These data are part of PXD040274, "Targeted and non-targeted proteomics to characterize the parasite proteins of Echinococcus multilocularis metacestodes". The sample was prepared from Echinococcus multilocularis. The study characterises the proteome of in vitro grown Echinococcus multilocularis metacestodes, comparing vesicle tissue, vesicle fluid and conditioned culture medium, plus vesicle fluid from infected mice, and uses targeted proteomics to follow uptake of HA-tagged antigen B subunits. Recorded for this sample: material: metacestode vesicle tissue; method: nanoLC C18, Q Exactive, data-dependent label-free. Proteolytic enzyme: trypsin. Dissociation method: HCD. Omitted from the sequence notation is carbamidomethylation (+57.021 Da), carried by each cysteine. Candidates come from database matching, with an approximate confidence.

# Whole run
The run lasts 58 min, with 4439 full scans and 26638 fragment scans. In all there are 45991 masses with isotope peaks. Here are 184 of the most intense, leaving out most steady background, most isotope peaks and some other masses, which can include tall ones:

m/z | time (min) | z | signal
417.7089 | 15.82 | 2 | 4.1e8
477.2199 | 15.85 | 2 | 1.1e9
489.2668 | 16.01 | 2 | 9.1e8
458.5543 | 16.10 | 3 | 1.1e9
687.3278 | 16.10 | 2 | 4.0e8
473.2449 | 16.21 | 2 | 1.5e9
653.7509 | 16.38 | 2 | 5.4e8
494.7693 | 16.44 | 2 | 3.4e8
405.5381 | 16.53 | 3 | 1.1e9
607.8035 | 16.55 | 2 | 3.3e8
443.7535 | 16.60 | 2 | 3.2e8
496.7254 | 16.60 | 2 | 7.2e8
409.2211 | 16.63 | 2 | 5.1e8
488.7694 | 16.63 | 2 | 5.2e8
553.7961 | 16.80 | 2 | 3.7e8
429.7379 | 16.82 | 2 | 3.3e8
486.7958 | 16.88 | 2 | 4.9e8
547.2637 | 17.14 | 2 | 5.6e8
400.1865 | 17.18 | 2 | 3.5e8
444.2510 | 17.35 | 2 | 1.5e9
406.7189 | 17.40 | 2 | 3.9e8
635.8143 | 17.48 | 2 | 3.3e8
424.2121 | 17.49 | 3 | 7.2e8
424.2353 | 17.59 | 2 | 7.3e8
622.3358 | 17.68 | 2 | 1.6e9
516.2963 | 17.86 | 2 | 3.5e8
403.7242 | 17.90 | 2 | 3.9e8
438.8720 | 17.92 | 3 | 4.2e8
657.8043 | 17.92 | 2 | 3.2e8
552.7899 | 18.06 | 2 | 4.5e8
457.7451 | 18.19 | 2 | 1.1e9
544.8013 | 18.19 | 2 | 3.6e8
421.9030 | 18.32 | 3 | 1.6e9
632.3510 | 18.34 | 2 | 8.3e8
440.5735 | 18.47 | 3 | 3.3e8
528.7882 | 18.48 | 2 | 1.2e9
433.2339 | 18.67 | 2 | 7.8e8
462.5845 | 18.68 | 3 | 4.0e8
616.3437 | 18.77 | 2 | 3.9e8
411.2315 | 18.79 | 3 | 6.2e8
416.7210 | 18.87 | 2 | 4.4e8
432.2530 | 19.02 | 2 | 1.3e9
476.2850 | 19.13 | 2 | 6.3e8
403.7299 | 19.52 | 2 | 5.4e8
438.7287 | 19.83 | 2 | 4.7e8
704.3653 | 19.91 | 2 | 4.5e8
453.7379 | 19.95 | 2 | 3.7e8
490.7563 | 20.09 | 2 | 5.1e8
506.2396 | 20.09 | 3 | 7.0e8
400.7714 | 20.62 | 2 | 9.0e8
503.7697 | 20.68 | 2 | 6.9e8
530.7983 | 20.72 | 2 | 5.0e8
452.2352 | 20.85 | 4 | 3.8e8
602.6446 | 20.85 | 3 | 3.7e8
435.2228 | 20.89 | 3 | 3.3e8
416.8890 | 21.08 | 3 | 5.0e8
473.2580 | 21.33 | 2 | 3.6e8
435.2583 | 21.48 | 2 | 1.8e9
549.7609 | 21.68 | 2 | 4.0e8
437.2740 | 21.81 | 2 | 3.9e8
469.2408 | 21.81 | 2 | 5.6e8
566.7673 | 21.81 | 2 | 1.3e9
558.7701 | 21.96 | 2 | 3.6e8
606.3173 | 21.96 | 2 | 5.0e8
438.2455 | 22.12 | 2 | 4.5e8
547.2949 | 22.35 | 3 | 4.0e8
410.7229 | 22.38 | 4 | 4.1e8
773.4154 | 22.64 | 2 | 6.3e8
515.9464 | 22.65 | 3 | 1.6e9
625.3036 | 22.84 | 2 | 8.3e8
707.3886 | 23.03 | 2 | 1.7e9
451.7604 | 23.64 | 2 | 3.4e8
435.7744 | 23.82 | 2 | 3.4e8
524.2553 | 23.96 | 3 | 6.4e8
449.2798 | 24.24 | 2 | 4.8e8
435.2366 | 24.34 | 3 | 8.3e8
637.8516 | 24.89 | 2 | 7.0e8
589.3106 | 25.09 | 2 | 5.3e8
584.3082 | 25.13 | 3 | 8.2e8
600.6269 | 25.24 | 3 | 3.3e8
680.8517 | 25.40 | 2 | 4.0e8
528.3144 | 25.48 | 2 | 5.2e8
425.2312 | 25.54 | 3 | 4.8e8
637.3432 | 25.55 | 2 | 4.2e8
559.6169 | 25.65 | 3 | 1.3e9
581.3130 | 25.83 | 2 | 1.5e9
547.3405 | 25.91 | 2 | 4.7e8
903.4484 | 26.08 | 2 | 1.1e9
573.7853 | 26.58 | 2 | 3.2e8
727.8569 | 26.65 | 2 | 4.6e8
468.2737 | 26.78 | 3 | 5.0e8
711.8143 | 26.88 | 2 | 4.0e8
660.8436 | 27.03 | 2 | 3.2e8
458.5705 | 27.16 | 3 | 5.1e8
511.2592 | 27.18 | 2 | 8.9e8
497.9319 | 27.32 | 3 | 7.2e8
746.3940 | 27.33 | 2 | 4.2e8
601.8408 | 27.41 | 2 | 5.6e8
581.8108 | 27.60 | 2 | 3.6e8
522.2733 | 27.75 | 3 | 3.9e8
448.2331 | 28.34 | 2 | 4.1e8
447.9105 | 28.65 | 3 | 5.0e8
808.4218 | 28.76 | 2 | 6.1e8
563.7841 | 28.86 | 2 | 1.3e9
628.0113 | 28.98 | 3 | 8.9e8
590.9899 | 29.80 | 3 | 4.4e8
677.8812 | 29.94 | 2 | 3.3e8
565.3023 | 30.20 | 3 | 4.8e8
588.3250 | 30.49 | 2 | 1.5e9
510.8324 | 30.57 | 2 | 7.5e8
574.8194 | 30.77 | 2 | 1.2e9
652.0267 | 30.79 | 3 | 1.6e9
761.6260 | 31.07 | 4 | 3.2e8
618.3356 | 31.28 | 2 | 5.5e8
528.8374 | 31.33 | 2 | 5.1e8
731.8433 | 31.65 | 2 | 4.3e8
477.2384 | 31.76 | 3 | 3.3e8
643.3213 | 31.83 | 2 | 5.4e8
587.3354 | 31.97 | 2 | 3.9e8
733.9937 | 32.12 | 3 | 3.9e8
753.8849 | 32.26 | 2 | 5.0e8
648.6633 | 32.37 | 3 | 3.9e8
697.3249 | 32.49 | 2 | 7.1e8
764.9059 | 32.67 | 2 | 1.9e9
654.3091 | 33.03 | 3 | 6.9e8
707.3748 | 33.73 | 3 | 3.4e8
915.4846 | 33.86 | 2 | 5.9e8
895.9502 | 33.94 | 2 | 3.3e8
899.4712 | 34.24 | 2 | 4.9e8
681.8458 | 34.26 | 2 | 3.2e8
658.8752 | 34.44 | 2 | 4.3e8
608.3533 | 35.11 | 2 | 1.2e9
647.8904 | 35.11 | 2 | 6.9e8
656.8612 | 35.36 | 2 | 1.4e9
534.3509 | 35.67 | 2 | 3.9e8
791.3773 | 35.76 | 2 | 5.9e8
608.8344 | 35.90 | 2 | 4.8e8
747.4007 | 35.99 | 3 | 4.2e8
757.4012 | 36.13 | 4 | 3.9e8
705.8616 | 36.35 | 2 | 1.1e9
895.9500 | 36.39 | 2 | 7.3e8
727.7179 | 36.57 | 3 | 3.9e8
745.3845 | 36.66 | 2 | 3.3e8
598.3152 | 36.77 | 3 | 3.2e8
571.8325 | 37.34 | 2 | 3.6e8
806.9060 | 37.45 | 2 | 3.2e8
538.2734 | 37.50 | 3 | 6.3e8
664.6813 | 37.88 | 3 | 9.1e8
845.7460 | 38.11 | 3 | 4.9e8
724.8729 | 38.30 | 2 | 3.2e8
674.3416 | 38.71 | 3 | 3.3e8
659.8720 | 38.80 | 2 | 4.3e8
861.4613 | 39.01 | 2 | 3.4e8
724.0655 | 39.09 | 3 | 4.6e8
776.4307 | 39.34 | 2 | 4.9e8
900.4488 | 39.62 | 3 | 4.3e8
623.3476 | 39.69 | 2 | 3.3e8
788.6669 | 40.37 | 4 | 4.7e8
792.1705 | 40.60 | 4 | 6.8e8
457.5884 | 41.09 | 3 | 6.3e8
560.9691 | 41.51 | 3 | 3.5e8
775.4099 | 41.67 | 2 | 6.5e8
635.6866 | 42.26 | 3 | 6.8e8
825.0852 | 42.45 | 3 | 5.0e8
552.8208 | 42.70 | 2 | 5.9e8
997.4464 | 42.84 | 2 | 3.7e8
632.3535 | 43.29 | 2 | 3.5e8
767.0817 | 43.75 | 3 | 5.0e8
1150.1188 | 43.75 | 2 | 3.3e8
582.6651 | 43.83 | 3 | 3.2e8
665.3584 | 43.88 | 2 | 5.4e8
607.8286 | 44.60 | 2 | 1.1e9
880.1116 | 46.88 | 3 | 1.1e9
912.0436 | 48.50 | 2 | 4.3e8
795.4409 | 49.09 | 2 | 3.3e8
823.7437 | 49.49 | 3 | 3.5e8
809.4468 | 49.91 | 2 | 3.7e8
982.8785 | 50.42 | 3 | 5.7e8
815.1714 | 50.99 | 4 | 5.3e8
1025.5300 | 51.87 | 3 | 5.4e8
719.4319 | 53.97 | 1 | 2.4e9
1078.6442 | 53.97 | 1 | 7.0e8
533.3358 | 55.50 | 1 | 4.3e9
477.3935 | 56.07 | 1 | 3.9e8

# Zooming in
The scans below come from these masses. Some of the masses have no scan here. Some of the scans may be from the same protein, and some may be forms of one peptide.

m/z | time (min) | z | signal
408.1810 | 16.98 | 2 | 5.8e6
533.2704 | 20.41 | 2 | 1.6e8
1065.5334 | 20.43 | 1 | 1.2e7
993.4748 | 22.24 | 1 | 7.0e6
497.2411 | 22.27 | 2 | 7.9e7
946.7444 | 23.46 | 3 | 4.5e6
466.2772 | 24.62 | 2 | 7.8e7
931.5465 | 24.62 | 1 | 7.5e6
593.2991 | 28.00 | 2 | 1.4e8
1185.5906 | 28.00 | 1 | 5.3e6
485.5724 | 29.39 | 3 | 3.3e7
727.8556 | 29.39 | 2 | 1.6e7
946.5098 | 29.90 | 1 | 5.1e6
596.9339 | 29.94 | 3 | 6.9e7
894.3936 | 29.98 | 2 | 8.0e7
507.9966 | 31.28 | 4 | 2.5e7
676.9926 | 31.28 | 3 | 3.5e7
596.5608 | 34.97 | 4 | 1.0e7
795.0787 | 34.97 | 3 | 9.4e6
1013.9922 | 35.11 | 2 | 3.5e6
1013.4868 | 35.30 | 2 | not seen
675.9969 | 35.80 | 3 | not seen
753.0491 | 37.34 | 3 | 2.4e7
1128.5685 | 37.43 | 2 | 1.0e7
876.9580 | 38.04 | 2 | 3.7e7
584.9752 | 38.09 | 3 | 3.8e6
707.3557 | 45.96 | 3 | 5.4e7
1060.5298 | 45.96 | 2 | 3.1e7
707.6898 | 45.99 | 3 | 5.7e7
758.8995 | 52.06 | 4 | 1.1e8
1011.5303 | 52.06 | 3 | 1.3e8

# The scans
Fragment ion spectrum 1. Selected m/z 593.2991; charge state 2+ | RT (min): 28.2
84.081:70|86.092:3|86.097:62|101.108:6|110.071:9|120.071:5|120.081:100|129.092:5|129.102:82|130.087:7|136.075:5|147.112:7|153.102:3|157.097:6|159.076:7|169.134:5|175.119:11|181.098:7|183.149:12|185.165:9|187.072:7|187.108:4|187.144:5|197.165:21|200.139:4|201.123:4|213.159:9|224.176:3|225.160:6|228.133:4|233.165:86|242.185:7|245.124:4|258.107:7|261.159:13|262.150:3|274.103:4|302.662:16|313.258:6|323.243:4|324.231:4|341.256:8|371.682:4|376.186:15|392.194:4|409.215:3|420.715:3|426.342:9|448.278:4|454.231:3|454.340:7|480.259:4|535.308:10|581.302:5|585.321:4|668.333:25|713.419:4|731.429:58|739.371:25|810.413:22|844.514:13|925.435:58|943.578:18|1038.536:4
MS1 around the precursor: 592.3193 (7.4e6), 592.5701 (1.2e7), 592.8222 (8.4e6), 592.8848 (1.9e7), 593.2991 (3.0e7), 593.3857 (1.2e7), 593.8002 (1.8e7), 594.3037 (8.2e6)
Peptide call: FIDAASTAFSR (almost certain, 99%)
Source protein: Endophilin B2 (EmuJ_000060900, A0A087VXH4)
Labelled peaks:
175.119  y1
262.150  y2
409.215  y3
480.259  y4
581.302  y5
668.333  y6
739.371  y7
810.413  y8
925.435  y9
261.159  b2
376.186  b3
245.124  y2-17
392.194  y3-17
233.165  a2
159.076  internal AS
187.072  internal DA
258.107  internal DAA
86.097  L/I immonium
120.081  F immonium

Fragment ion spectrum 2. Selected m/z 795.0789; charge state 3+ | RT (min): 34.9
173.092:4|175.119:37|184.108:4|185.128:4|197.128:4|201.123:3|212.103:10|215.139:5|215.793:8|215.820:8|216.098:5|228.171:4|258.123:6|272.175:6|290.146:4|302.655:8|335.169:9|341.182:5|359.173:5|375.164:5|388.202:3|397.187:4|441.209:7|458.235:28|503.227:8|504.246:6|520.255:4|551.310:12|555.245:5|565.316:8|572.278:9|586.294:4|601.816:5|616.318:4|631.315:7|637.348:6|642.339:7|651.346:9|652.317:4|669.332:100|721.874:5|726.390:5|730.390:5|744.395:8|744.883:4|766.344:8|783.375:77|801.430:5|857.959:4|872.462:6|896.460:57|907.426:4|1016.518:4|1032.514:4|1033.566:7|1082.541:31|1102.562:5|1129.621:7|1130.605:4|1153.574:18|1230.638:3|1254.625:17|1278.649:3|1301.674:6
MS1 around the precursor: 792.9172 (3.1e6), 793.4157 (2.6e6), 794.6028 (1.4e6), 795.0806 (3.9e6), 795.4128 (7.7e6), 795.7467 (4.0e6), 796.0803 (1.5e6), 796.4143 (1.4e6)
Peptide call: KVCDKLQSGITAWLNPNPADR (almost certain, 99%)
Source protein: Endophilin B2 (EmuJ_000060900, A0A087VXH4)
Labelled peaks:
175.119  y1
290.146  y2
458.235  y4
572.278  y5
669.332  y6
335.169  y6^2
783.375  y7
896.460  y8
1082.541  y9
1153.574  y10
1254.625  y11
228.171  b2
388.202  b3
503.227  b4
631.315  b5
872.462  b7
1016.518  b9
1230.638  b11
1301.674  b12
651.346  b12^2
857.959  b15^2
441.209  y4-17
555.245  y5-17
766.344  y7-17
726.390  b6-18
642.339  b12-18^2
173.092  internal TA
184.108  internal NP-28
197.128  internal IT-18
212.103  internal NP
215.139  internal IT
216.098  internal QS
258.123  internal AW
359.173  internal TAW

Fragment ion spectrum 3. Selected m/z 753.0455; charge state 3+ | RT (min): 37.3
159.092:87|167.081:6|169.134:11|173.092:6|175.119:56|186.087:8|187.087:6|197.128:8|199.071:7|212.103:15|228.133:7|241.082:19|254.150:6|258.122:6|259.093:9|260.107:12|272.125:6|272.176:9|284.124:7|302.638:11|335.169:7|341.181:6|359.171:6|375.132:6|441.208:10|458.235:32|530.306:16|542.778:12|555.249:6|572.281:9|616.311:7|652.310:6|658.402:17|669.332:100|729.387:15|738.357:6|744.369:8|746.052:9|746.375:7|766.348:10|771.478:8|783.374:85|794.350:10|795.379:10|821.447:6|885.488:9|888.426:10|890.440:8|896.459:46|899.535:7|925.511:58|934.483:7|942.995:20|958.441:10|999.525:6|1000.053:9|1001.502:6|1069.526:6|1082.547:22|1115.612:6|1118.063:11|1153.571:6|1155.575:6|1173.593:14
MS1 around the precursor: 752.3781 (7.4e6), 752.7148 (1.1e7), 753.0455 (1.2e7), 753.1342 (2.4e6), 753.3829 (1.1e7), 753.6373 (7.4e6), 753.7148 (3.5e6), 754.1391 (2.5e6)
Peptide call: VCDKLQSGITAWLNPNPADR at M+2 (almost certain, 99%)
Source protein: Endophilin B2 (EmuJ_000060900, A0A087VXH4)
Labelled peaks:
175.119  y1
458.235  y4
572.281  y5
669.332  y6
335.169  y6^2
783.374  y7
896.459  y8
1082.547  y9
1153.571  y10
260.107  b2
375.132  b3
616.311  b5
744.369  b6
888.426  b8
1001.502  b9
1173.593  b11
441.208  y4-17
555.249  y5-17
652.310  y6-17
766.348  y7-17
1069.526  y19-18^2
542.778  b10-18^2
1155.575  b11-18
890.440  b16-18^2
746.375  p-18^3
173.092  internal TA
212.103  internal NP
228.133  internal LN
258.122  internal AW
284.124  internal PAD
359.171  internal TAW
159.092  W immonium

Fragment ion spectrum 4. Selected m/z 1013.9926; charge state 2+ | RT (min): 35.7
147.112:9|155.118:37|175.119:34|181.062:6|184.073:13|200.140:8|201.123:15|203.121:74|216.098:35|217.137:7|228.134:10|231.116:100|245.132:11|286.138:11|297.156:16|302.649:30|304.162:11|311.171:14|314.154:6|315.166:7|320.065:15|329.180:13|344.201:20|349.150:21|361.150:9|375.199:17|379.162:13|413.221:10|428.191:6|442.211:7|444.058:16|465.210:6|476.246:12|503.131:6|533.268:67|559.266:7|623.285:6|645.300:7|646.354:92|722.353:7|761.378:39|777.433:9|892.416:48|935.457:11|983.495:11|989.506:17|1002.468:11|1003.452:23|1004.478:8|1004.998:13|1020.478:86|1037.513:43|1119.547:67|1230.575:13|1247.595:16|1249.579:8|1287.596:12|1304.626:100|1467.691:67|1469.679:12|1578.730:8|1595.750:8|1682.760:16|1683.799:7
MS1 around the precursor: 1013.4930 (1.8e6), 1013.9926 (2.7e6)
Peptide call: VMLSQYGQVQMDIGTAER at M+1 (almost certain, 99%)
Source protein: Endophilin B2 (EmuJ_000060900, A0A087VXH4)
Labelled peaks:
175.119  y1
304.162  y2
375.199  y3
476.246  y4
533.268  y5
646.354  y6
761.378  y7
892.416  y8
1020.478  y9
1119.547  y10
1247.595  y11
1304.626  y12
1467.691  y13
1595.750  y14
231.116  b2
344.201  b3
722.353  b6
1002.468  y9-18
1003.452  y9-17
1230.575  y11-17
1287.596  y12-17
1578.730  y14-17
413.221  b4-18
203.121  a2
1004.478  p-18^2
200.140  internal QV-28
201.123  internal LS
216.098  internal SQ
217.137  internal ML-28
228.134  internal QV
245.132  internal ML
286.138  internal DIG
311.171  internal LSQ-18
329.180  internal LSQ
349.150  internal QYG
361.150  internal SQY-18
379.162  internal SQY

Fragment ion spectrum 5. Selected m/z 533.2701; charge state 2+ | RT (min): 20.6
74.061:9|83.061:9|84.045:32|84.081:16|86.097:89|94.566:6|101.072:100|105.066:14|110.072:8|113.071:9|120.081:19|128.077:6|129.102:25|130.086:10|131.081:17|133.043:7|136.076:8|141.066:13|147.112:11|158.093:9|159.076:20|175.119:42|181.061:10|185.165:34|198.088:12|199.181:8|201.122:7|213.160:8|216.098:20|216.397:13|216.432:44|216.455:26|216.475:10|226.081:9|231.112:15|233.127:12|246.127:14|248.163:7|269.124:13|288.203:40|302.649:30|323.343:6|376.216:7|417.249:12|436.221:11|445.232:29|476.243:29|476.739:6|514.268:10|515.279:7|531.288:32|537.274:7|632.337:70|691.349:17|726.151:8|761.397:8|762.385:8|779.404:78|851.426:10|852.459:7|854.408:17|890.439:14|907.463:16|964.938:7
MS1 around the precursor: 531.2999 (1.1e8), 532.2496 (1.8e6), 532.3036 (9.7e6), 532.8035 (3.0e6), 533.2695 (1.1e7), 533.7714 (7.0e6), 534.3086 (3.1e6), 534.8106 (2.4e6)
Peptide call: ASQFTNEIR (almost certain, 99%)
Source protein: Endophilin B2 (EmuJ_000060900, A0A087VXH4)
Labelled peaks:
175.119  y1
288.203  y2
417.249  y3
531.288  y4
632.337  y5
779.404  y6
907.463  y7
159.076  b2
158.093  y1-17
761.397  y6-18
762.385  y6-17
890.439  y7-17
445.232  y7-18^2
141.066  b2-18
269.124  b3-18
131.081  a2
198.088  internal SQ-18
216.098  internal SQ
74.061  T immonium
84.045  E-18 immonium
86.097  L/I immonium
101.072  Q immonium
120.081  F immonium

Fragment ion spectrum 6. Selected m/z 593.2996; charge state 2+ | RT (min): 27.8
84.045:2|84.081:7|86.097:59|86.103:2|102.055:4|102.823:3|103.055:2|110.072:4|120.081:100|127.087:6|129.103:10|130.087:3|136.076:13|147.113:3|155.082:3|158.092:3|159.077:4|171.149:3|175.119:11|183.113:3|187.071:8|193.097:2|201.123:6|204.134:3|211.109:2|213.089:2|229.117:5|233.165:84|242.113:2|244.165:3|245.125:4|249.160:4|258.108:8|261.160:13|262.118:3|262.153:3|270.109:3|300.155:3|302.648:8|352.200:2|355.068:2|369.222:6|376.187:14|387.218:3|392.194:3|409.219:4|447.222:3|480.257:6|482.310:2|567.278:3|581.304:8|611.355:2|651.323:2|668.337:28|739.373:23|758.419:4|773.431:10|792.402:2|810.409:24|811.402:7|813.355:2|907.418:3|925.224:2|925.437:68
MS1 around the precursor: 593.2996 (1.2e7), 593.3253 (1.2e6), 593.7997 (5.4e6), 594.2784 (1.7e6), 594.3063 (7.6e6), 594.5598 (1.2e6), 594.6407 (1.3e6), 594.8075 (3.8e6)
Same precursor as scan 1 and at about the same time. Recurring here: scan 1's y2, y3, y4, y5, y6, y7, y8 and y9.
Peptide call: FIDAASTAFSR (almost certain, 99%)
Source protein: Endophilin B2 (EmuJ_000060900, A0A087VXH4)
Labelled peaks:
175.119  y1
262.153  y2
409.219  y3
480.257  y4
581.304  y5
668.337  y6
739.373  y7
810.409  y8
925.437  y9
261.160  b2
376.187  b3
447.222  b4
158.092  y1-17
245.125  y2-17
392.194  y3-17
792.402  y8-18
233.165  a2
159.077  internal AS
187.071  internal DA
201.123  internal ID-28
229.117  internal ID
258.108  internal DAA
300.155  internal IDA
86.097  L/I immonium
120.081  F immonium

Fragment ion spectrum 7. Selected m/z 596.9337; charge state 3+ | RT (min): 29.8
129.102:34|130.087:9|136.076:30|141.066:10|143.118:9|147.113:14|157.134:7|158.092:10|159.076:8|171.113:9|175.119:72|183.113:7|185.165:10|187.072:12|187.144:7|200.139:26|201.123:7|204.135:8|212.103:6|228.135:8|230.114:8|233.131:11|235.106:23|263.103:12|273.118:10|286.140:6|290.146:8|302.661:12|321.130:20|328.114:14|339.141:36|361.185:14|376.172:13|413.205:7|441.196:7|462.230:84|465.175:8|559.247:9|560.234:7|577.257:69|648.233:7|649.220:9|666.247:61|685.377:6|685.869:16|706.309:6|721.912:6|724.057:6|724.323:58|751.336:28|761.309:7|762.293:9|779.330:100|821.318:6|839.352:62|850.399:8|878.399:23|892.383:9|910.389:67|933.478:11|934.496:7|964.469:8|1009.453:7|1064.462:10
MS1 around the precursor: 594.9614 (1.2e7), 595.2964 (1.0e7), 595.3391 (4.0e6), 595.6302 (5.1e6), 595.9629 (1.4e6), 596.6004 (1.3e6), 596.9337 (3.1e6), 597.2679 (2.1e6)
Peptide call: SNHPDDIVADFDTADR at M+1 (almost certain, 99%)
Source protein: Endophilin B2 (EmuJ_000060900, A0A087VXH4)
Labelled peaks:
175.119  y1
290.146  y2
361.185  y3
462.230  y4
577.257  y5
724.323  y6
839.352  y7
910.389  y8
1009.453  y9
339.141  b3
666.247  b6
779.330  b7
878.399  b8
1064.462  b10
158.092  y1-17
273.118  y2-17
559.247  y5-18
560.234  y5-17
706.309  y6-18
892.383  y8-18
321.130  b3-18
648.233  b6-18
649.220  b6-17
751.336  a7
850.399  a8
143.118  internal VA-28
159.076  internal AD-28
171.113  internal VA
187.072  internal AD
235.106  internal DF-28
263.103  internal DF
286.140  internal VAD
328.114  internal PDD
441.196  internal PDDI
465.175  internal HPDD

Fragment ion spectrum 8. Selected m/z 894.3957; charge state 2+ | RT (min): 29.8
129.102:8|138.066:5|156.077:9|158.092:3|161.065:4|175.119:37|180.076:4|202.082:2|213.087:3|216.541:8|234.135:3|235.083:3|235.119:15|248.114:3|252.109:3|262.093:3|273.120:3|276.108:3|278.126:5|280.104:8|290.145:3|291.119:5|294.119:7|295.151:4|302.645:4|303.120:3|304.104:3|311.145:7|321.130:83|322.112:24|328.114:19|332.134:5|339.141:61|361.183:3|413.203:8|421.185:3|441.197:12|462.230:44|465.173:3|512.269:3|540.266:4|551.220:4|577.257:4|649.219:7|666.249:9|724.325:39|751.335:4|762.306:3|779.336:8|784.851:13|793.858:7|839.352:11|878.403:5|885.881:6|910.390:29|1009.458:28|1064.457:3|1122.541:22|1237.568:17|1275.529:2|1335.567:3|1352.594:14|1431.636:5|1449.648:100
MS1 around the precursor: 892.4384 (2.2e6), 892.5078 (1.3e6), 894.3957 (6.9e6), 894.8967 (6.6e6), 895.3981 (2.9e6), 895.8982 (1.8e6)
Peptide call: SNHPDDIVADFDTADR (almost certain, 99%)
Source protein: Endophilin B2 (EmuJ_000060900, A0A087VXH4)
Labelled peaks:
175.119  y1
290.145  y2
361.183  y3
462.230  y4
577.257  y5
724.325  y6
839.352  y7
910.390  y8
1009.458  y9
1122.541  y10
1237.568  y11
1352.594  y12
1449.648  y13
793.858  y14^2
202.082  b2
339.141  b3
551.220  b5
666.249  b6
779.336  b7
878.403  b8
1064.457  b10
158.092  y1-17
273.120  y2-17
1335.567  y12-17
1431.636  y13-18
784.851  y14-18^2
321.130  b3-18
322.112  b3-17
649.219  b6-17
762.306  b7-17
311.145  a3
751.335  a7
885.881  p-17^2
213.087  internal PD
235.119  internal HP
252.109  internal NH
328.114  internal PDD
441.197  internal PDDI
465.173  internal HPDD
540.266  internal PDDIV

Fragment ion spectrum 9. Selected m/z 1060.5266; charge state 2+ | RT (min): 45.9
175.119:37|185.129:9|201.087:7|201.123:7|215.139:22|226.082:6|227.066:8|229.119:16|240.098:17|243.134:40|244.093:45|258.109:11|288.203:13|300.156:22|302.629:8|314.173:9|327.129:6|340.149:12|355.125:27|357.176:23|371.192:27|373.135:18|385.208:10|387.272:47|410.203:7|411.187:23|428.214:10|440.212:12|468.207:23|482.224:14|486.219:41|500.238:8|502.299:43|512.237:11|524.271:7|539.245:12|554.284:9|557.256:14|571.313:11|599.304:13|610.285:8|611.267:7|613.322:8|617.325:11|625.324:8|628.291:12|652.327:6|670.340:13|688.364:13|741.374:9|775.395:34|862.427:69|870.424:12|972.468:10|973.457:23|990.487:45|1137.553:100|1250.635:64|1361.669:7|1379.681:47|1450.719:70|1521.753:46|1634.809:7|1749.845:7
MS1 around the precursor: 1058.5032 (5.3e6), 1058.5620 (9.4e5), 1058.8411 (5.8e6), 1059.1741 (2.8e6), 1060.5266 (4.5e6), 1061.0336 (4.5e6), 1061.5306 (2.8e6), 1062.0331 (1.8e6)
Peptide call: LEQDLAAELFQSSADDVLR (almost certain, 99%)
Source protein: Endophilin B2 (EmuJ_000060900, A0A087VXH4)
Labelled peaks:
175.119  y1
288.203  y2
387.272  y3
502.299  y4
617.325  y5
688.364  y6
775.395  y7
862.427  y8
990.487  y9
1137.553  y10
1250.635  y11
1379.681  y12
1450.719  y13
1521.753  y14
243.134  b2
371.192  b3
486.219  b4
599.304  b5
670.340  b6
741.374  b7
870.424  b8
972.468  y9-18
973.457  y9-17
1361.669  y12-18
468.207  b4-18
652.327  b6-18
215.139  a2
185.129  internal LA
201.087  internal AE
201.123  internal DL-28
229.119  internal DL
240.098  internal EQ-18
244.093  internal QD
258.109  internal EQ
300.156  internal DLA
314.173  internal AEL
355.125  internal EQD-18
357.176  internal QDL
373.135  internal EQD
385.208  internal LAAE
428.214  internal QDLA

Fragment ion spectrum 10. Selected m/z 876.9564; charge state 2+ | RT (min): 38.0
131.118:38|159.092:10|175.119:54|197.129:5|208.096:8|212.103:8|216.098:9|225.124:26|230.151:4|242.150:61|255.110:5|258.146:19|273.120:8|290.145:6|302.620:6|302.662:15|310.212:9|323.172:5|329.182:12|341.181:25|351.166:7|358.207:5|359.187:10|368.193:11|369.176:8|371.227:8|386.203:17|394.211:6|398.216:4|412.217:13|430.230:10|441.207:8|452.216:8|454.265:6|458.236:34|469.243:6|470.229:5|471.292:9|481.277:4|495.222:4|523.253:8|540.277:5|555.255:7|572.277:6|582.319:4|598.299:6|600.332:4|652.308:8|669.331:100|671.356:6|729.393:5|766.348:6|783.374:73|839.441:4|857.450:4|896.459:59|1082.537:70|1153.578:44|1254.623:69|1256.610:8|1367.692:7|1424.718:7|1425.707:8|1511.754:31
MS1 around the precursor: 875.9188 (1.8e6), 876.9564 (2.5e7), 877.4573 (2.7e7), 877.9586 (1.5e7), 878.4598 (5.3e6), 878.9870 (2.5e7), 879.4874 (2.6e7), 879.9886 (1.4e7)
Compared with scan 2, the neutral mass is about 630.32 Da lighter. Recurring here: that scan's y4, y5, y6, y7, y8, y9, y10 and y11. Shifted by that mass: that scan's b7 to 242.150 (b2 here), b9 to 386.203 (b4 here), b11 to 600.332 (b6 here).
Peptide call: LQSGITAWLNPNPADR (almost certain, 99%)
Source protein: Endophilin B2 (EmuJ_000060900, A0A087VXH4)
Labelled peaks:
175.119  y1
290.145  y2
458.236  y4
572.277  y5
669.331  y6
783.374  y7
896.459  y8
1082.537  y9
1153.578  y10
1254.623  y11
1367.692  y12
1424.718  y13
1511.754  y14
242.150  b2
329.182  b3
386.203  b4
600.332  b6
857.450  b8
273.120  y2-17
441.207  y4-17
555.255  y5-17
652.308  y6-17
766.348  y7-17
225.124  b2-17
368.193  b4-18
369.176  b4-17
481.277  b5-18
582.319  b6-18
839.441  b8-18
358.207  a4
212.103  internal NP
216.098  internal QS
258.146  internal SGI
495.222  internal PNPAD
159.092  W immonium

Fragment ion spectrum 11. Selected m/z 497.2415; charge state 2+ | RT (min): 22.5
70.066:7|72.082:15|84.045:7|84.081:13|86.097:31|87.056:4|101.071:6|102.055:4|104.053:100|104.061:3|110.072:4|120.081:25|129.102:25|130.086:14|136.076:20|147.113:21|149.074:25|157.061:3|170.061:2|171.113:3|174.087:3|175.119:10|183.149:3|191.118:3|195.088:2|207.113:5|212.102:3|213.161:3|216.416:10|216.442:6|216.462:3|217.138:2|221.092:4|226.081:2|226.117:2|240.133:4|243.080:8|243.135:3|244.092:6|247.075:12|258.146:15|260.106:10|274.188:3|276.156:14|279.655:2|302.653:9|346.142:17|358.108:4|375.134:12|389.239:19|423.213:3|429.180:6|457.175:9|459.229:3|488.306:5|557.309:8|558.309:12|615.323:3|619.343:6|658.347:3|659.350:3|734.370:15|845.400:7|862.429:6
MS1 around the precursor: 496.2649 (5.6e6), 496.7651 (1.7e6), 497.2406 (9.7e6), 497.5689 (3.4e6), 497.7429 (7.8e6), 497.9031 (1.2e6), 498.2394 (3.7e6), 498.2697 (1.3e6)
Peptide call: MQDMVLEK (almost certain, 99%)
Source protein: Endophilin B2 (EmuJ_000060900, A0A087VXH4)
Labelled peaks:
147.113  y1
276.156  y2
389.239  y3
488.306  y4
619.343  y5
734.370  y6
862.429  y7
260.106  b2
375.134  b3
129.102  y1-18
130.086  y1-17
258.146  y2-18
845.400  y7-17
423.213  y7-17^2
243.080  b2-17
358.108  b3-17
213.161  internal VL
243.135  internal LE
244.092  internal QD
247.075  internal DM
346.142  internal DMV
459.229  internal DMVL
72.082  V immonium
84.045  E-18 immonium
84.081  K-17 immonium
86.097  L/I immonium
101.071  Q immonium
102.055  E immonium
104.053  M immonium

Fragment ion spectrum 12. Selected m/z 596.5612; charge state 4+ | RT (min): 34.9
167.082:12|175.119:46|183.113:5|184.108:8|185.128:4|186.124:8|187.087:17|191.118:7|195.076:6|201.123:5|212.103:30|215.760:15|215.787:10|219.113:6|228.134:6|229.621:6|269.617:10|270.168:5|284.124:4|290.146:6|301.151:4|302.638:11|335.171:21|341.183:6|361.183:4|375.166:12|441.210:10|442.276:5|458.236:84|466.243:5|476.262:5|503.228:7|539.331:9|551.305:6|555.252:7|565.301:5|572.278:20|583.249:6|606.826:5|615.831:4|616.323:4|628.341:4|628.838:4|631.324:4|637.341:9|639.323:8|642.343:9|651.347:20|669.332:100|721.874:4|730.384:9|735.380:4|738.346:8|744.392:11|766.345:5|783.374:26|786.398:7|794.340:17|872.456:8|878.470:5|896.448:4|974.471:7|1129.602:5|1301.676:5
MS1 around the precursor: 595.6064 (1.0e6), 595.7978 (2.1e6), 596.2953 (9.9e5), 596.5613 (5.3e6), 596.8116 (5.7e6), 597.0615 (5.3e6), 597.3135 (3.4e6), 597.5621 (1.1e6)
Same neutral mass as scan 2, at another charge and at about the same time. Recurring here: that scan's b12^2, y1, y2, y4, y5, y6, y6^2 and y7.
Peptide call: KVCDKLQSGITAWLNPNPADR (almost certain, 99%)
Source protein: Endophilin B2 (EmuJ_000060900, A0A087VXH4)
Labelled peaks:
175.119  y1
290.146  y2
361.183  y3
458.236  y4
229.621  y4^2
572.278  y5
669.332  y6
335.171  y6^2
783.374  y7
503.228  b4
631.324  b5
1129.602  b10
565.301  b10^2
615.831  b11^2
651.347  b12^2
744.392  b13^2
441.210  y4-17
555.252  y5-17
766.345  y7-17
606.826  b11-18^2
642.343  b12-18^2
735.380  b13-18^2
184.108  internal NP-28
212.103  internal NP
228.134  internal LN
284.124  internal PAD
Looks chimeric with: FASTFYGPFR (2+), giving b2 219.113, y4 476.262, y5 639.323, y6 786.398, y8 974.471

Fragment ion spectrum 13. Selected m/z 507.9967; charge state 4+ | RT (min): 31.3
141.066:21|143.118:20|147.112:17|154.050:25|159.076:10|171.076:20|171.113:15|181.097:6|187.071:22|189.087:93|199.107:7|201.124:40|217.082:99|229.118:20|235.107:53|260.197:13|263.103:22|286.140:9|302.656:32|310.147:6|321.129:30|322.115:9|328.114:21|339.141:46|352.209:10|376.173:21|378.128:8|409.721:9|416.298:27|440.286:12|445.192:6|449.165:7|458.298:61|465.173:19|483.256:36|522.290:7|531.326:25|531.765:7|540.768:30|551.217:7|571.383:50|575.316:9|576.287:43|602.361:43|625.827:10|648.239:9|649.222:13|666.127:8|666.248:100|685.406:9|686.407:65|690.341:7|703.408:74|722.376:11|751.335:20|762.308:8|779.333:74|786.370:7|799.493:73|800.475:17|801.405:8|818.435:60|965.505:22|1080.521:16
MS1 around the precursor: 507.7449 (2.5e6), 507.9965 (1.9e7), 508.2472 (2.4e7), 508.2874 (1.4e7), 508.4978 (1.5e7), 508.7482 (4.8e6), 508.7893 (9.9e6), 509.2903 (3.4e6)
Compared with scan 8, the neutral mass is about 241.18 Da heavier. The peaks in common include scan 8's b3, b5, b6 and b7. Shifted by that mass: that scan's y1 to 416.298 (y3 here), y2 to 531.326 (y4 here), y3 to 602.361 (y5 here), y4 to 703.408 (y6 here), y5 to 818.435 (y7 here).
Peptide call: SNHPDDIVADFDTADRLK (almost certain, 99%)
Source protein: Endophilin B2 (EmuJ_000060900, A0A087VXH4)
Labelled peaks:
147.112  y1
260.197  y2
416.298  y3
531.326  y4
602.361  y5
703.408  y6
352.209  y6^2
818.435  y7
409.721  y7^2
965.505  y8
483.256  y8^2
1080.521  y9
540.768  y9^2
576.287  y10^2
625.827  y11^2
339.141  b3
551.217  b5
666.248  b6
779.333  b7
685.406  y6-18
801.405  y7-17
531.765  y9-18^2
321.129  b3-18
322.115  b3-17
648.239  b6-18
649.222  b6-17
762.308  b7-17
751.335  a7
143.118  internal VA-28
159.076  internal AD-28
171.113  internal VA
187.071  internal AD
201.124  internal DI-28
229.118  internal DI
235.107  internal DF-28
263.103  internal DF
286.140  internal VAD
328.114  internal PDD
378.128  internal DFD
449.165  internal ADFD
465.173  internal HPDD
Looks chimeric with: SEIDLPTLK (2+), giving b2 217.082, b4 445.192, y4 458.298, y5 571.383, y6 686.407, y7 799.493

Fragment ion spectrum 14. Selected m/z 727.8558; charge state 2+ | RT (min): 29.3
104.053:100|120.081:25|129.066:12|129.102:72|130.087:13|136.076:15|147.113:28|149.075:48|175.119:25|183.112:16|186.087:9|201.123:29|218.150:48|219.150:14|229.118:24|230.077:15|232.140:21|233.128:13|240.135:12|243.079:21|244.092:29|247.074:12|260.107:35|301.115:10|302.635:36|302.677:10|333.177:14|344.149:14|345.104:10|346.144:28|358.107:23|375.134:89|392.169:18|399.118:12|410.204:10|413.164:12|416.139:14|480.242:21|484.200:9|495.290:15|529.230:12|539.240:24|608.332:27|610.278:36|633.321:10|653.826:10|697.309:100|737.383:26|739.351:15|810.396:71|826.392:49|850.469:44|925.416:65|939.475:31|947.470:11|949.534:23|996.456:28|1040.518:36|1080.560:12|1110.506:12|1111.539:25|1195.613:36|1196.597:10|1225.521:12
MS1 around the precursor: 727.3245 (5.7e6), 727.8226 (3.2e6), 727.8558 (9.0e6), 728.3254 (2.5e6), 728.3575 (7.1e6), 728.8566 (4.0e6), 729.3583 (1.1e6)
Relative to scan 11, the neutral mass is about 461.23 Da heavier. Recurring here: scan 11's b2, b3 and y1. Moved by the same mass: that scan's y2 to 737.383 (y6 here), y3 to 850.469 (y7 here), y4 to 949.534 (y8 here), y6 to 1195.613 (y10 here).
Peptide call: MQDMVLEKFDAK (almost certain, 99%)
Source protein: Endophilin B2 (EmuJ_000060900, A0A087VXH4)
Labelled peaks:
147.113  y1
218.150  y2
333.177  y3
480.242  y4
737.383  y6
850.469  y7
949.534  y8
1195.613  y10
260.107  b2
375.134  b3
129.102  y1-18
130.087  y1-17
201.123  y2-17
653.826  y11-17^2
243.079  b2-17
358.107  b3-17
610.278  b10-18^2
346.144  internal DMV
104.053  M immonium
120.081  F immonium
Looks chimeric with: LDDNADLSAFCGR (2+), giving y1 175.119, b2 229.118, y2 232.140, y3 392.169, y4 539.240, y6 697.309, y7 810.396, y8 925.416, y9 996.456, y10 1110.506, y11 1225.521

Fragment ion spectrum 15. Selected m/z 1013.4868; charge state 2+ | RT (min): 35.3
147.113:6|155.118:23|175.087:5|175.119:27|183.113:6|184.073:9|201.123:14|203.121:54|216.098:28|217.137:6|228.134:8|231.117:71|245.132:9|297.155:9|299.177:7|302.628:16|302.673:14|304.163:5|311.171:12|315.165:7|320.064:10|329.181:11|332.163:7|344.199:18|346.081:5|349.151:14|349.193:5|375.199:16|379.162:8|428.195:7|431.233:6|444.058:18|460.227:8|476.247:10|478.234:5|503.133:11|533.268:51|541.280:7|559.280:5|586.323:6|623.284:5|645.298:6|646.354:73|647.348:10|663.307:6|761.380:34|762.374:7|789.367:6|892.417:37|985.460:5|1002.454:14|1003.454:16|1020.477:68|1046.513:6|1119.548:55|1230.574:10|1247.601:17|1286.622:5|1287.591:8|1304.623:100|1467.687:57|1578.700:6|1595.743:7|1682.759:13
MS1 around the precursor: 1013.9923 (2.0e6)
Peptide call: VMLSQYGQVQMDIGTAER (almost certain, 99%)
Source protein: Endophilin B2 (EmuJ_000060900, A0A087VXH4)
Labelled peaks:
175.119  y1
304.163  y2
375.199  y3
476.247  y4
533.268  y5
646.354  y6
761.380  y7
892.417  y8
1020.477  y9
1119.548  y10
1247.601  y11
1304.623  y12
1467.687  y13
1595.743  y14
231.117  b2
344.199  b3
431.233  b4
1002.454  y9-18
1003.454  y9-17
1230.574  y11-17
1286.622  y12-18
1287.591  y12-17
789.367  y14-18^2
541.280  b5-18
203.121  a2
183.113  internal LS-18
201.123  internal LS
216.098  internal SQ
217.137  internal ML-28
228.134  internal QV
245.132  internal ML
311.171  internal LSQ-18
329.181  internal LSQ
332.163  internal MLS
349.151  internal QYG
379.162  internal SQY

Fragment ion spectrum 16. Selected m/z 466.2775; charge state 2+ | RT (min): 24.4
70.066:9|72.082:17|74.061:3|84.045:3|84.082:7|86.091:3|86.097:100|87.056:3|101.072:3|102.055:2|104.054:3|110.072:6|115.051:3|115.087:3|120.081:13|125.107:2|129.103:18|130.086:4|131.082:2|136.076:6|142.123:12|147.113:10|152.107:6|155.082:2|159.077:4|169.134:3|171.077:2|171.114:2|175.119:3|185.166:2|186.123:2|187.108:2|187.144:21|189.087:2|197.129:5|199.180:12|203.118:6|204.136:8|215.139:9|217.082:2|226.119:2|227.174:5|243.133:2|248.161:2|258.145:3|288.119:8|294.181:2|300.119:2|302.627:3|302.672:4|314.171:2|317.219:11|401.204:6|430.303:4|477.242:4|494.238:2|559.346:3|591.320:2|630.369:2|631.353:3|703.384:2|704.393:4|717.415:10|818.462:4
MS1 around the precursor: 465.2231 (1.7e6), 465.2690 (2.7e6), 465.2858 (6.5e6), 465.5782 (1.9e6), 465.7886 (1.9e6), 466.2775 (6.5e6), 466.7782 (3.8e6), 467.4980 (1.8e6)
Peptide call: LTSAELLGK (almost certain, 99%)
Source protein: Endophilin B2 (EmuJ_000060900, A0A087VXH4)
Labelled peaks:
147.113  y1
204.136  y2
317.219  y3
430.303  y4
559.346  y5
717.415  y7
818.462  y8
215.139  b2
129.103  y1-18
130.086  y1-17
186.123  y2-18
187.108  y2-17
197.129  b2-18
187.144  a2
131.082  internal SA-28
159.077  internal SA
171.077  internal TS-18
171.114  internal LG
189.087  internal TS
199.180  internal LL-28
227.174  internal LL
243.133  internal EL
288.119  internal SAE
314.171  internal AEL
401.204  internal SAEL
74.061  T immonium
84.045  E-18 immonium
84.082  K-17 immonium
86.097  L/I immonium
102.055  E immonium

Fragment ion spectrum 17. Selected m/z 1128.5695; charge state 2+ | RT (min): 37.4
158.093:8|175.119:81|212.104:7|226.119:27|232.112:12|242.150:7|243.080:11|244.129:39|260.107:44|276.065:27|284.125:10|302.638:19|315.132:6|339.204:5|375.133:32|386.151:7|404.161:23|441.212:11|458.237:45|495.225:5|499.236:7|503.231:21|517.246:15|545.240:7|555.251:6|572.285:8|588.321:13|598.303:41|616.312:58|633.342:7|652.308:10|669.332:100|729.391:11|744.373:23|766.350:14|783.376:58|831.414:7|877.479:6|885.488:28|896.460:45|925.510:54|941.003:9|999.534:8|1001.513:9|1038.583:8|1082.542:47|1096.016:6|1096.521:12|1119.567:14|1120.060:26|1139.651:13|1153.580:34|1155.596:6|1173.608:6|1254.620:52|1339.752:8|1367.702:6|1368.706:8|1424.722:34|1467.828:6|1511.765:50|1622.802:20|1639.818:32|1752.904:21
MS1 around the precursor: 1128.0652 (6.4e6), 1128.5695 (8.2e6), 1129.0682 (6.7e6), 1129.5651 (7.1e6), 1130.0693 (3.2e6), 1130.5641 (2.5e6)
Peptide call: VCDKLQSGITAWLNPNPADR at M+1 (almost certain, 99%)
Source protein: Endophilin B2 (EmuJ_000060900, A0A087VXH4)
Labelled peaks:
175.119  y1
458.237  y4
572.285  y5
669.332  y6
783.376  y7
896.460  y8
1082.542  y9
1153.580  y10
1254.620  y11
1367.702  y12
1424.722  y13
1511.765  y14
1639.818  y15
1752.904  y16
941.003  y17^2
260.107  b2
375.133  b3
503.231  b4
616.312  b5
744.373  b6
831.414  b7
1001.513  b9
1173.608  b11
158.093  y1-17
441.212  y4-17
555.251  y5-17
652.308  y6-17
766.350  y7-17
1622.802  y15-17
598.303  b5-18
1155.596  b11-18
232.112  a2
588.321  a5
1119.567  p-17^2
212.104  internal NP
242.150  internal LQ
244.129  internal DK
276.065  internal CD
284.125  internal PAD
404.161  internal CDK
517.246  internal CDKL
1120.060  p-17^2 M+1
1368.706  y12 M+1

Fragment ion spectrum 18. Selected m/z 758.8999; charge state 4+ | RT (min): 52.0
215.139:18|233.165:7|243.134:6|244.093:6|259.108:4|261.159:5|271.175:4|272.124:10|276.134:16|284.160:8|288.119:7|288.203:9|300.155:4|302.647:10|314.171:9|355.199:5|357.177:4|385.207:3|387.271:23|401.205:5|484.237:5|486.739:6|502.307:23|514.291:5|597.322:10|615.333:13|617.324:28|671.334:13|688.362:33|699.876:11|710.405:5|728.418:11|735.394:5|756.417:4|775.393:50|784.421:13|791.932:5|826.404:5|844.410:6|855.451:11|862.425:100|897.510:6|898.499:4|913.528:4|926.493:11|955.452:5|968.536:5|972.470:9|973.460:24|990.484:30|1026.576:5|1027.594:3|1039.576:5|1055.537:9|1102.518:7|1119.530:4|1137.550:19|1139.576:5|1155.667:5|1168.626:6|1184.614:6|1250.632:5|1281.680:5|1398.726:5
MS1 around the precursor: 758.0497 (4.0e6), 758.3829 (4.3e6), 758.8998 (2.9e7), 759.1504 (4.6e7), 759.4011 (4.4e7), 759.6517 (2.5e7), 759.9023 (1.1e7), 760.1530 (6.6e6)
Compared with scan 9, this peptide measures about 912.53 Da heavier. Recurring here: scan 9's y3, y5, y6, y7, y8, y9, y10 and y11. Shifted by that mass: that scan's b2 to 1155.667 (b11 here).
Peptide call: LTSAELLGKLEQDLAAELFQSSADDVLR (almost certain, 99%)
Source protein: Endophilin B2 (EmuJ_000060900, A0A087VXH4)
Labelled peaks:
288.203  y2
387.271  y3
617.324  y5
688.362  y6
775.393  y7
862.425  y8
990.484  y9
1137.550  y10
1250.632  y11
215.139  b2
615.333  b6
728.418  b7
913.528  b9
1155.667  b11
699.876  b13^2
756.417  b14^2
791.932  b15^2
271.175  y2-17
671.334  y6-17
844.410  y8-18
972.470  y9-18
973.460  y9-17
486.739  y9-18^2
284.160  b3-18
355.199  b4-18
484.237  b5-18
597.322  b6-18
710.405  b7-18
233.165  internal LF-28
243.134  internal EL
244.093  internal QD
261.159  internal LF
272.124  internal AAE
276.134  internal FQ
288.119  internal SAE
300.155  internal DLA
314.171  internal AEL
357.177  internal QDL
385.207  internal LAAE
401.205  internal SAEL

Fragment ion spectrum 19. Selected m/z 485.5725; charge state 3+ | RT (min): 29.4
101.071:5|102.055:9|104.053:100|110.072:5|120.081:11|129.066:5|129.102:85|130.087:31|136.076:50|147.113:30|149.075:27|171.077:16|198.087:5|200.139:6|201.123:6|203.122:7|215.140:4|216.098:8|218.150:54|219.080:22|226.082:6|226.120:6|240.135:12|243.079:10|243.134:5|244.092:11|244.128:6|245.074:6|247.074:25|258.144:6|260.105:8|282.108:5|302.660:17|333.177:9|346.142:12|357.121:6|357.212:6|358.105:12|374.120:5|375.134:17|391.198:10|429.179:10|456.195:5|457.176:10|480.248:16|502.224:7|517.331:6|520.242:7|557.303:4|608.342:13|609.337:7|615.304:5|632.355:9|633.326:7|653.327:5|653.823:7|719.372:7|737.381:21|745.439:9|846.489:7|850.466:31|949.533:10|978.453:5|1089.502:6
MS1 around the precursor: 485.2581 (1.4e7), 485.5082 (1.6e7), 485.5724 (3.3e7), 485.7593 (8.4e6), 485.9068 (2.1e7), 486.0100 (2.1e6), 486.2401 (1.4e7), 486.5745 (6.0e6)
The same neutral mass as scan 14, in a different charge state and at about the same time. The peaks in common include that scan's b3, y1, y2, y3, y4, y6, y7 and y8.
Peptide call: MQDMVLEKFDAK (almost certain, 99%)
Source protein: Endophilin B2 (EmuJ_000060900, A0A087VXH4)
Labelled peaks:
147.113  y1
218.150  y2
333.177  y3
480.248  y4
608.342  y5
737.381  y6
850.466  y7
949.533  y8
260.105  b2
375.134  b3
129.102  y1-18
130.087  y1-17
200.139  y2-18
201.123  y2-17
719.372  y6-18
653.327  y11-18^2
653.823  y11-17^2
243.079  b2-17
357.121  b3-18
358.105  b3-17
215.140  internal LE-28
216.098  internal QD-28
219.080  internal DM-28
240.135  internal EK-18
243.134  internal LE
244.092  internal QD
247.074  internal DM
258.144  internal EK
346.142  internal DMV
391.198  internal KFD
520.242  internal EKFD
101.071  Q immonium
102.055  E immonium
104.053  M immonium
120.081  F immonium

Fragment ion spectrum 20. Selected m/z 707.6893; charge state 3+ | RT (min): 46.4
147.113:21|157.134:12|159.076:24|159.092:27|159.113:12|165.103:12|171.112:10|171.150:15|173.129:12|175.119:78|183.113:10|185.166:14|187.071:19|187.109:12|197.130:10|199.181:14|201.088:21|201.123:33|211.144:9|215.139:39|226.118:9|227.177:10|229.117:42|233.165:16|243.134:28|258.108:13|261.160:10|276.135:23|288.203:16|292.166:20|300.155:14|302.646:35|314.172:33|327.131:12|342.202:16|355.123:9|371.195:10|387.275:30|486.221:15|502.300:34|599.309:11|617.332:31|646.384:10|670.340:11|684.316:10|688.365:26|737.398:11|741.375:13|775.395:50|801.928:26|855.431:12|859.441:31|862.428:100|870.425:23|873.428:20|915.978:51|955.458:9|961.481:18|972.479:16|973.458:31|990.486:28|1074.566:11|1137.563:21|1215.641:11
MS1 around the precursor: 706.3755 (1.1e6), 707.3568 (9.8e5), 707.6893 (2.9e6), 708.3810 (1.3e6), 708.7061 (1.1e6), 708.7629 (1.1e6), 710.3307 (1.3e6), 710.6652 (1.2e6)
Peptide call: LEQDLAAELFQSSADDVLR at M+1 (almost certain, 99%)
Source protein: Endophilin B2 (EmuJ_000060900, A0A087VXH4)
Labelled peaks:
175.119  y1
288.203  y2
387.275  y3
502.300  y4
617.332  y5
688.365  y6
775.395  y7
862.428  y8
990.486  y9
1137.563  y10
243.134  b2
371.195  b3
486.221  b4
599.309  b5
670.340  b6
741.375  b7
870.425  b8
972.479  y9-18
973.458  y9-17
215.139  a2
159.076  internal SA
187.071  internal AD
201.088  internal AE
201.123  internal DL-28
229.117  internal DL
233.165  internal LF-28
258.108  internal EQ
261.160  internal LF
276.135  internal FQ
300.155  internal DLA
314.172  internal AEL

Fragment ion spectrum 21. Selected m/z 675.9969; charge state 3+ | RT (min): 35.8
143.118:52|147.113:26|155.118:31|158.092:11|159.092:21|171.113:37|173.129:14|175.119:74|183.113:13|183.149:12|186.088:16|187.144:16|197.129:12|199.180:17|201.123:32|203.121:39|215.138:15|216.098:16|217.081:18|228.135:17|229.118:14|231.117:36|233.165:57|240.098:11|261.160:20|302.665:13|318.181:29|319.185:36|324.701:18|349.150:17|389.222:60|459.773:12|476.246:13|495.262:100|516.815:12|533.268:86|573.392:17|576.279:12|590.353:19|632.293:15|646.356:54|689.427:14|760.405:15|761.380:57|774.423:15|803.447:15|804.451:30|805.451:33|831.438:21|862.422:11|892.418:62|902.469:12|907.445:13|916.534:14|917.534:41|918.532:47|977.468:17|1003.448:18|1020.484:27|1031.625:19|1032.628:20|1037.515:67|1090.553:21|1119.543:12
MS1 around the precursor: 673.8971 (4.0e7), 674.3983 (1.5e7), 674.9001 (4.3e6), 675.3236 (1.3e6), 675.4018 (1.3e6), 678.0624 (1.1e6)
Same neutral mass as scan 15, at another charge. Shared peaks include that scan's y1, y4, y5, y6, y7, y8, y9 and y10.
Peptide call: VMLSQYGQVQMDIGTAER (almost certain, 99%)
Source protein: Endophilin B2 (EmuJ_000060900, A0A087VXH4)
Labelled peaks:
175.119  y1
476.246  y4
533.268  y5
646.356  y6
761.380  y7
892.418  y8
1020.484  y9
1119.543  y10
231.117  b2
907.445  b8
158.092  y1-17
1003.448  y9-17
203.121  a2
349.150  internal QYG

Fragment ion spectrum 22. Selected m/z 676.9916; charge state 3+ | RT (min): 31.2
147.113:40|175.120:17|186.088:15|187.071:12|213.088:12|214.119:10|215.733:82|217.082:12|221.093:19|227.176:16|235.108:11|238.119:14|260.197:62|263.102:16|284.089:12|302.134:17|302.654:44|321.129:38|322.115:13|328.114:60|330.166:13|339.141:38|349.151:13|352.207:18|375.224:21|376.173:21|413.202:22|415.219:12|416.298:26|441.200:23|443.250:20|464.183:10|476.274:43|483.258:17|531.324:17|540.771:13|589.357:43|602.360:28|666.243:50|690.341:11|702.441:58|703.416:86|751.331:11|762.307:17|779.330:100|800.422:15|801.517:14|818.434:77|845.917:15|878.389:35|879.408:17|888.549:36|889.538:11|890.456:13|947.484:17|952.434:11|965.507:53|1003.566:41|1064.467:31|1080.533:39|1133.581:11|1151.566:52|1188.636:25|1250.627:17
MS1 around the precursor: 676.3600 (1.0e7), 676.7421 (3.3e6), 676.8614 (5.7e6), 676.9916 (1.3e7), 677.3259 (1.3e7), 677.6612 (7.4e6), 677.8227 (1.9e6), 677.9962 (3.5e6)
Same neutral mass as scan 13, in a different charge state and at about the same time. Recurring here: that scan's y5, y6, y6^2, y7, y8, y8^2, y9 and y9^2.
Peptide call: SNHPDDIVADFDTADRLK (almost certain, 99%)
Source protein: Endophilin B2 (EmuJ_000060900, A0A087VXH4)
Labelled peaks:
147.113  y1
260.197  y2
416.298  y3
531.324  y4
602.360  y5
703.416  y6
352.207  y6^2
818.434  y7
965.507  y8
483.258  y8^2
1080.533  y9
540.771  y9^2
1151.566  y10
1250.627  y11
845.917  y15^2
339.141  b3
666.243  b6
779.330  b7
878.389  b8
1064.467  b10
800.422  y7-18
947.484  y8-18
321.129  b3-18
322.115  b3-17
762.307  b7-17
751.331  a7
187.071  internal AD
213.088  internal PD
217.082  internal DT
235.108  internal DF-28
263.102  internal DF
328.114  internal PDD
441.200  internal PDDI

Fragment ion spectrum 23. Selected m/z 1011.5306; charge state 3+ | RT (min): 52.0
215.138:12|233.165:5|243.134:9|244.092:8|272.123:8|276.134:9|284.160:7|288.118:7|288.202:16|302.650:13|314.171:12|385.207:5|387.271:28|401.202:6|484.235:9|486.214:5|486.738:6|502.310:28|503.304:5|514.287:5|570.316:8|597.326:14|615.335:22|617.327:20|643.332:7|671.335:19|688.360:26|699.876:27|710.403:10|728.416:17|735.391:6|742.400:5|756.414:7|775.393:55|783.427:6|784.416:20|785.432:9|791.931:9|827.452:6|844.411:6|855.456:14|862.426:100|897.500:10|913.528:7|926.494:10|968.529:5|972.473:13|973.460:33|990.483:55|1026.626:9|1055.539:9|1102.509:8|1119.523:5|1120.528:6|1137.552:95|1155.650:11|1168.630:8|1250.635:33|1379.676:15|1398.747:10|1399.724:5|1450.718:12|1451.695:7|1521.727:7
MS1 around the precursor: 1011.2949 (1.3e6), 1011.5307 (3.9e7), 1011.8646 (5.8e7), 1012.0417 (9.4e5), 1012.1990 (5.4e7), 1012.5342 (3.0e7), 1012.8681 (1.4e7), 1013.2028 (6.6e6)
The same neutral mass as scan 18, at another charge and at about the same time. Shared peaks include scan 18's y3, y5, y6, y7, y8, y9, y10 and y11.
Peptide call: LTSAELLGKLEQDLAAELFQSSADDVLR (almost certain, 99%)
Source protein: Endophilin B2 (EmuJ_000060900, A0A087VXH4)
Labelled peaks:
288.202  y2
387.271  y3
617.327  y5
688.360  y6
775.393  y7
862.426  y8
990.483  y9
1137.552  y10
1250.635  y11
1379.676  y12
1450.718  y13
215.138  b2
615.335  b6
728.416  b7
785.432  b8
913.528  b9
1026.626  b10
1155.650  b11
1398.747  b13
699.876  b13^2
756.414  b14^2
791.931  b15^2
827.452  b16^2
671.335  y6-17
844.411  y8-18
972.473  y9-18
973.460  y9-17
486.738  y9-18^2
1120.528  y10-17
284.160  b3-18
484.235  b5-18
597.326  b6-18
710.403  b7-18
783.427  b15-17^2
243.134  internal EL
244.092  internal QD
272.123  internal AAE
276.134  internal FQ
288.118  internal SAE
314.171  internal AEL
385.207  internal LAAE
401.202  internal SAEL

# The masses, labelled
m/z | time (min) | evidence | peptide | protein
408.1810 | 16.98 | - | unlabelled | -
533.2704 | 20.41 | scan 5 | ASQFTNEIR | Endophilin B2 (A0A087VXH4)
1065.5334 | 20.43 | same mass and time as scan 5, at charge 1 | ASQFTNEIR | Endophilin B2 (A0A087VXH4)
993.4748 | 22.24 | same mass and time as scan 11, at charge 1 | MQDMVLEK | Endophilin B2 (A0A087VXH4)
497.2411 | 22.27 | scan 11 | MQDMVLEK | Endophilin B2 (A0A087VXH4)
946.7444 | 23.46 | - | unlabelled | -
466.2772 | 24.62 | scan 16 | LTSAELLGK | Endophilin B2 (A0A087VXH4)
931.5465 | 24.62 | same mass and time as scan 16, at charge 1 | LTSAELLGK | Endophilin B2 (A0A087VXH4)
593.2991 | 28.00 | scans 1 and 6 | FIDAASTAFSR | Endophilin B2 (A0A087VXH4)
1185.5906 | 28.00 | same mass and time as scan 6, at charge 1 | FIDAASTAFSR | Endophilin B2 (A0A087VXH4)
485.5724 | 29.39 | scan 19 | MQDMVLEKFDAK | Endophilin B2 (A0A087VXH4)
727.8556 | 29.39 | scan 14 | MQDMVLEKFDAK | Endophilin B2 (A0A087VXH4)
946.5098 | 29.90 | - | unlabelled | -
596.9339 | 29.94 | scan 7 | SNHPDDIVADFDTADR at M+1 | Endophilin B2 (A0A087VXH4)
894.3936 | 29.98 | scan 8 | SNHPDDIVADFDTADR | Endophilin B2 (A0A087VXH4)
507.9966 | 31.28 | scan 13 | SNHPDDIVADFDTADRLK | Endophilin B2 (A0A087VXH4)
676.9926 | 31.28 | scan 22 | SNHPDDIVADFDTADRLK | Endophilin B2 (A0A087VXH4)
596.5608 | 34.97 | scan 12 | KVCDKLQSGITAWLNPNPADR | Endophilin B2 (A0A087VXH4)
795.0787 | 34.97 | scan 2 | KVCDKLQSGITAWLNPNPADR | Endophilin B2 (A0A087VXH4)
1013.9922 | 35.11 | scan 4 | VMLSQYGQVQMDIGTAER at M+1 | Endophilin B2 (A0A087VXH4)
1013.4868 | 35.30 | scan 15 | VMLSQYGQVQMDIGTAER | Endophilin B2 (A0A087VXH4)
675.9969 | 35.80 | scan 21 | VMLSQYGQVQMDIGTAER | Endophilin B2 (A0A087VXH4)
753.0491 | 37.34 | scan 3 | VCDKLQSGITAWLNPNPADR at M+2 | Endophilin B2 (A0A087VXH4)
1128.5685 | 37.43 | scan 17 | VCDKLQSGITAWLNPNPADR at M+1 | Endophilin B2 (A0A087VXH4)
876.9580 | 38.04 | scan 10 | LQSGITAWLNPNPADR | Endophilin B2 (A0A087VXH4)
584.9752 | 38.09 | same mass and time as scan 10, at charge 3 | LQSGITAWLNPNPADR | Endophilin B2 (A0A087VXH4)
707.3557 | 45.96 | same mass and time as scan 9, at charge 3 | LEQDLAAELFQSSADDVLR | Endophilin B2 (A0A087VXH4)
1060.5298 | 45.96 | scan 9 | LEQDLAAELFQSSADDVLR | Endophilin B2 (A0A087VXH4)
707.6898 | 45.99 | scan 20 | LEQDLAAELFQSSADDVLR at M+1 | Endophilin B2 (A0A087VXH4)
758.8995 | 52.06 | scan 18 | LTSAELLGKLEQDLAAELFQSSADDVLR | Endophilin B2 (A0A087VXH4)
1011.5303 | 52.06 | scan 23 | LTSAELLGKLEQDLAAELFQSSADDVLR | Endophilin B2 (A0A087VXH4)

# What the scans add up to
- Scans 1, 2, 3, 4, 5, 6, 7, 8, 9, 10, 11, 12, 13, 14, 15, 16, 17, 18, 19, 20, 21, 22 and 23: 13 peptides of Endophilin B2 (EmuJ_000060900, A0A087VXH4). These scans cover residues 7-26, 32-82 and 87-132 of its 258 residues.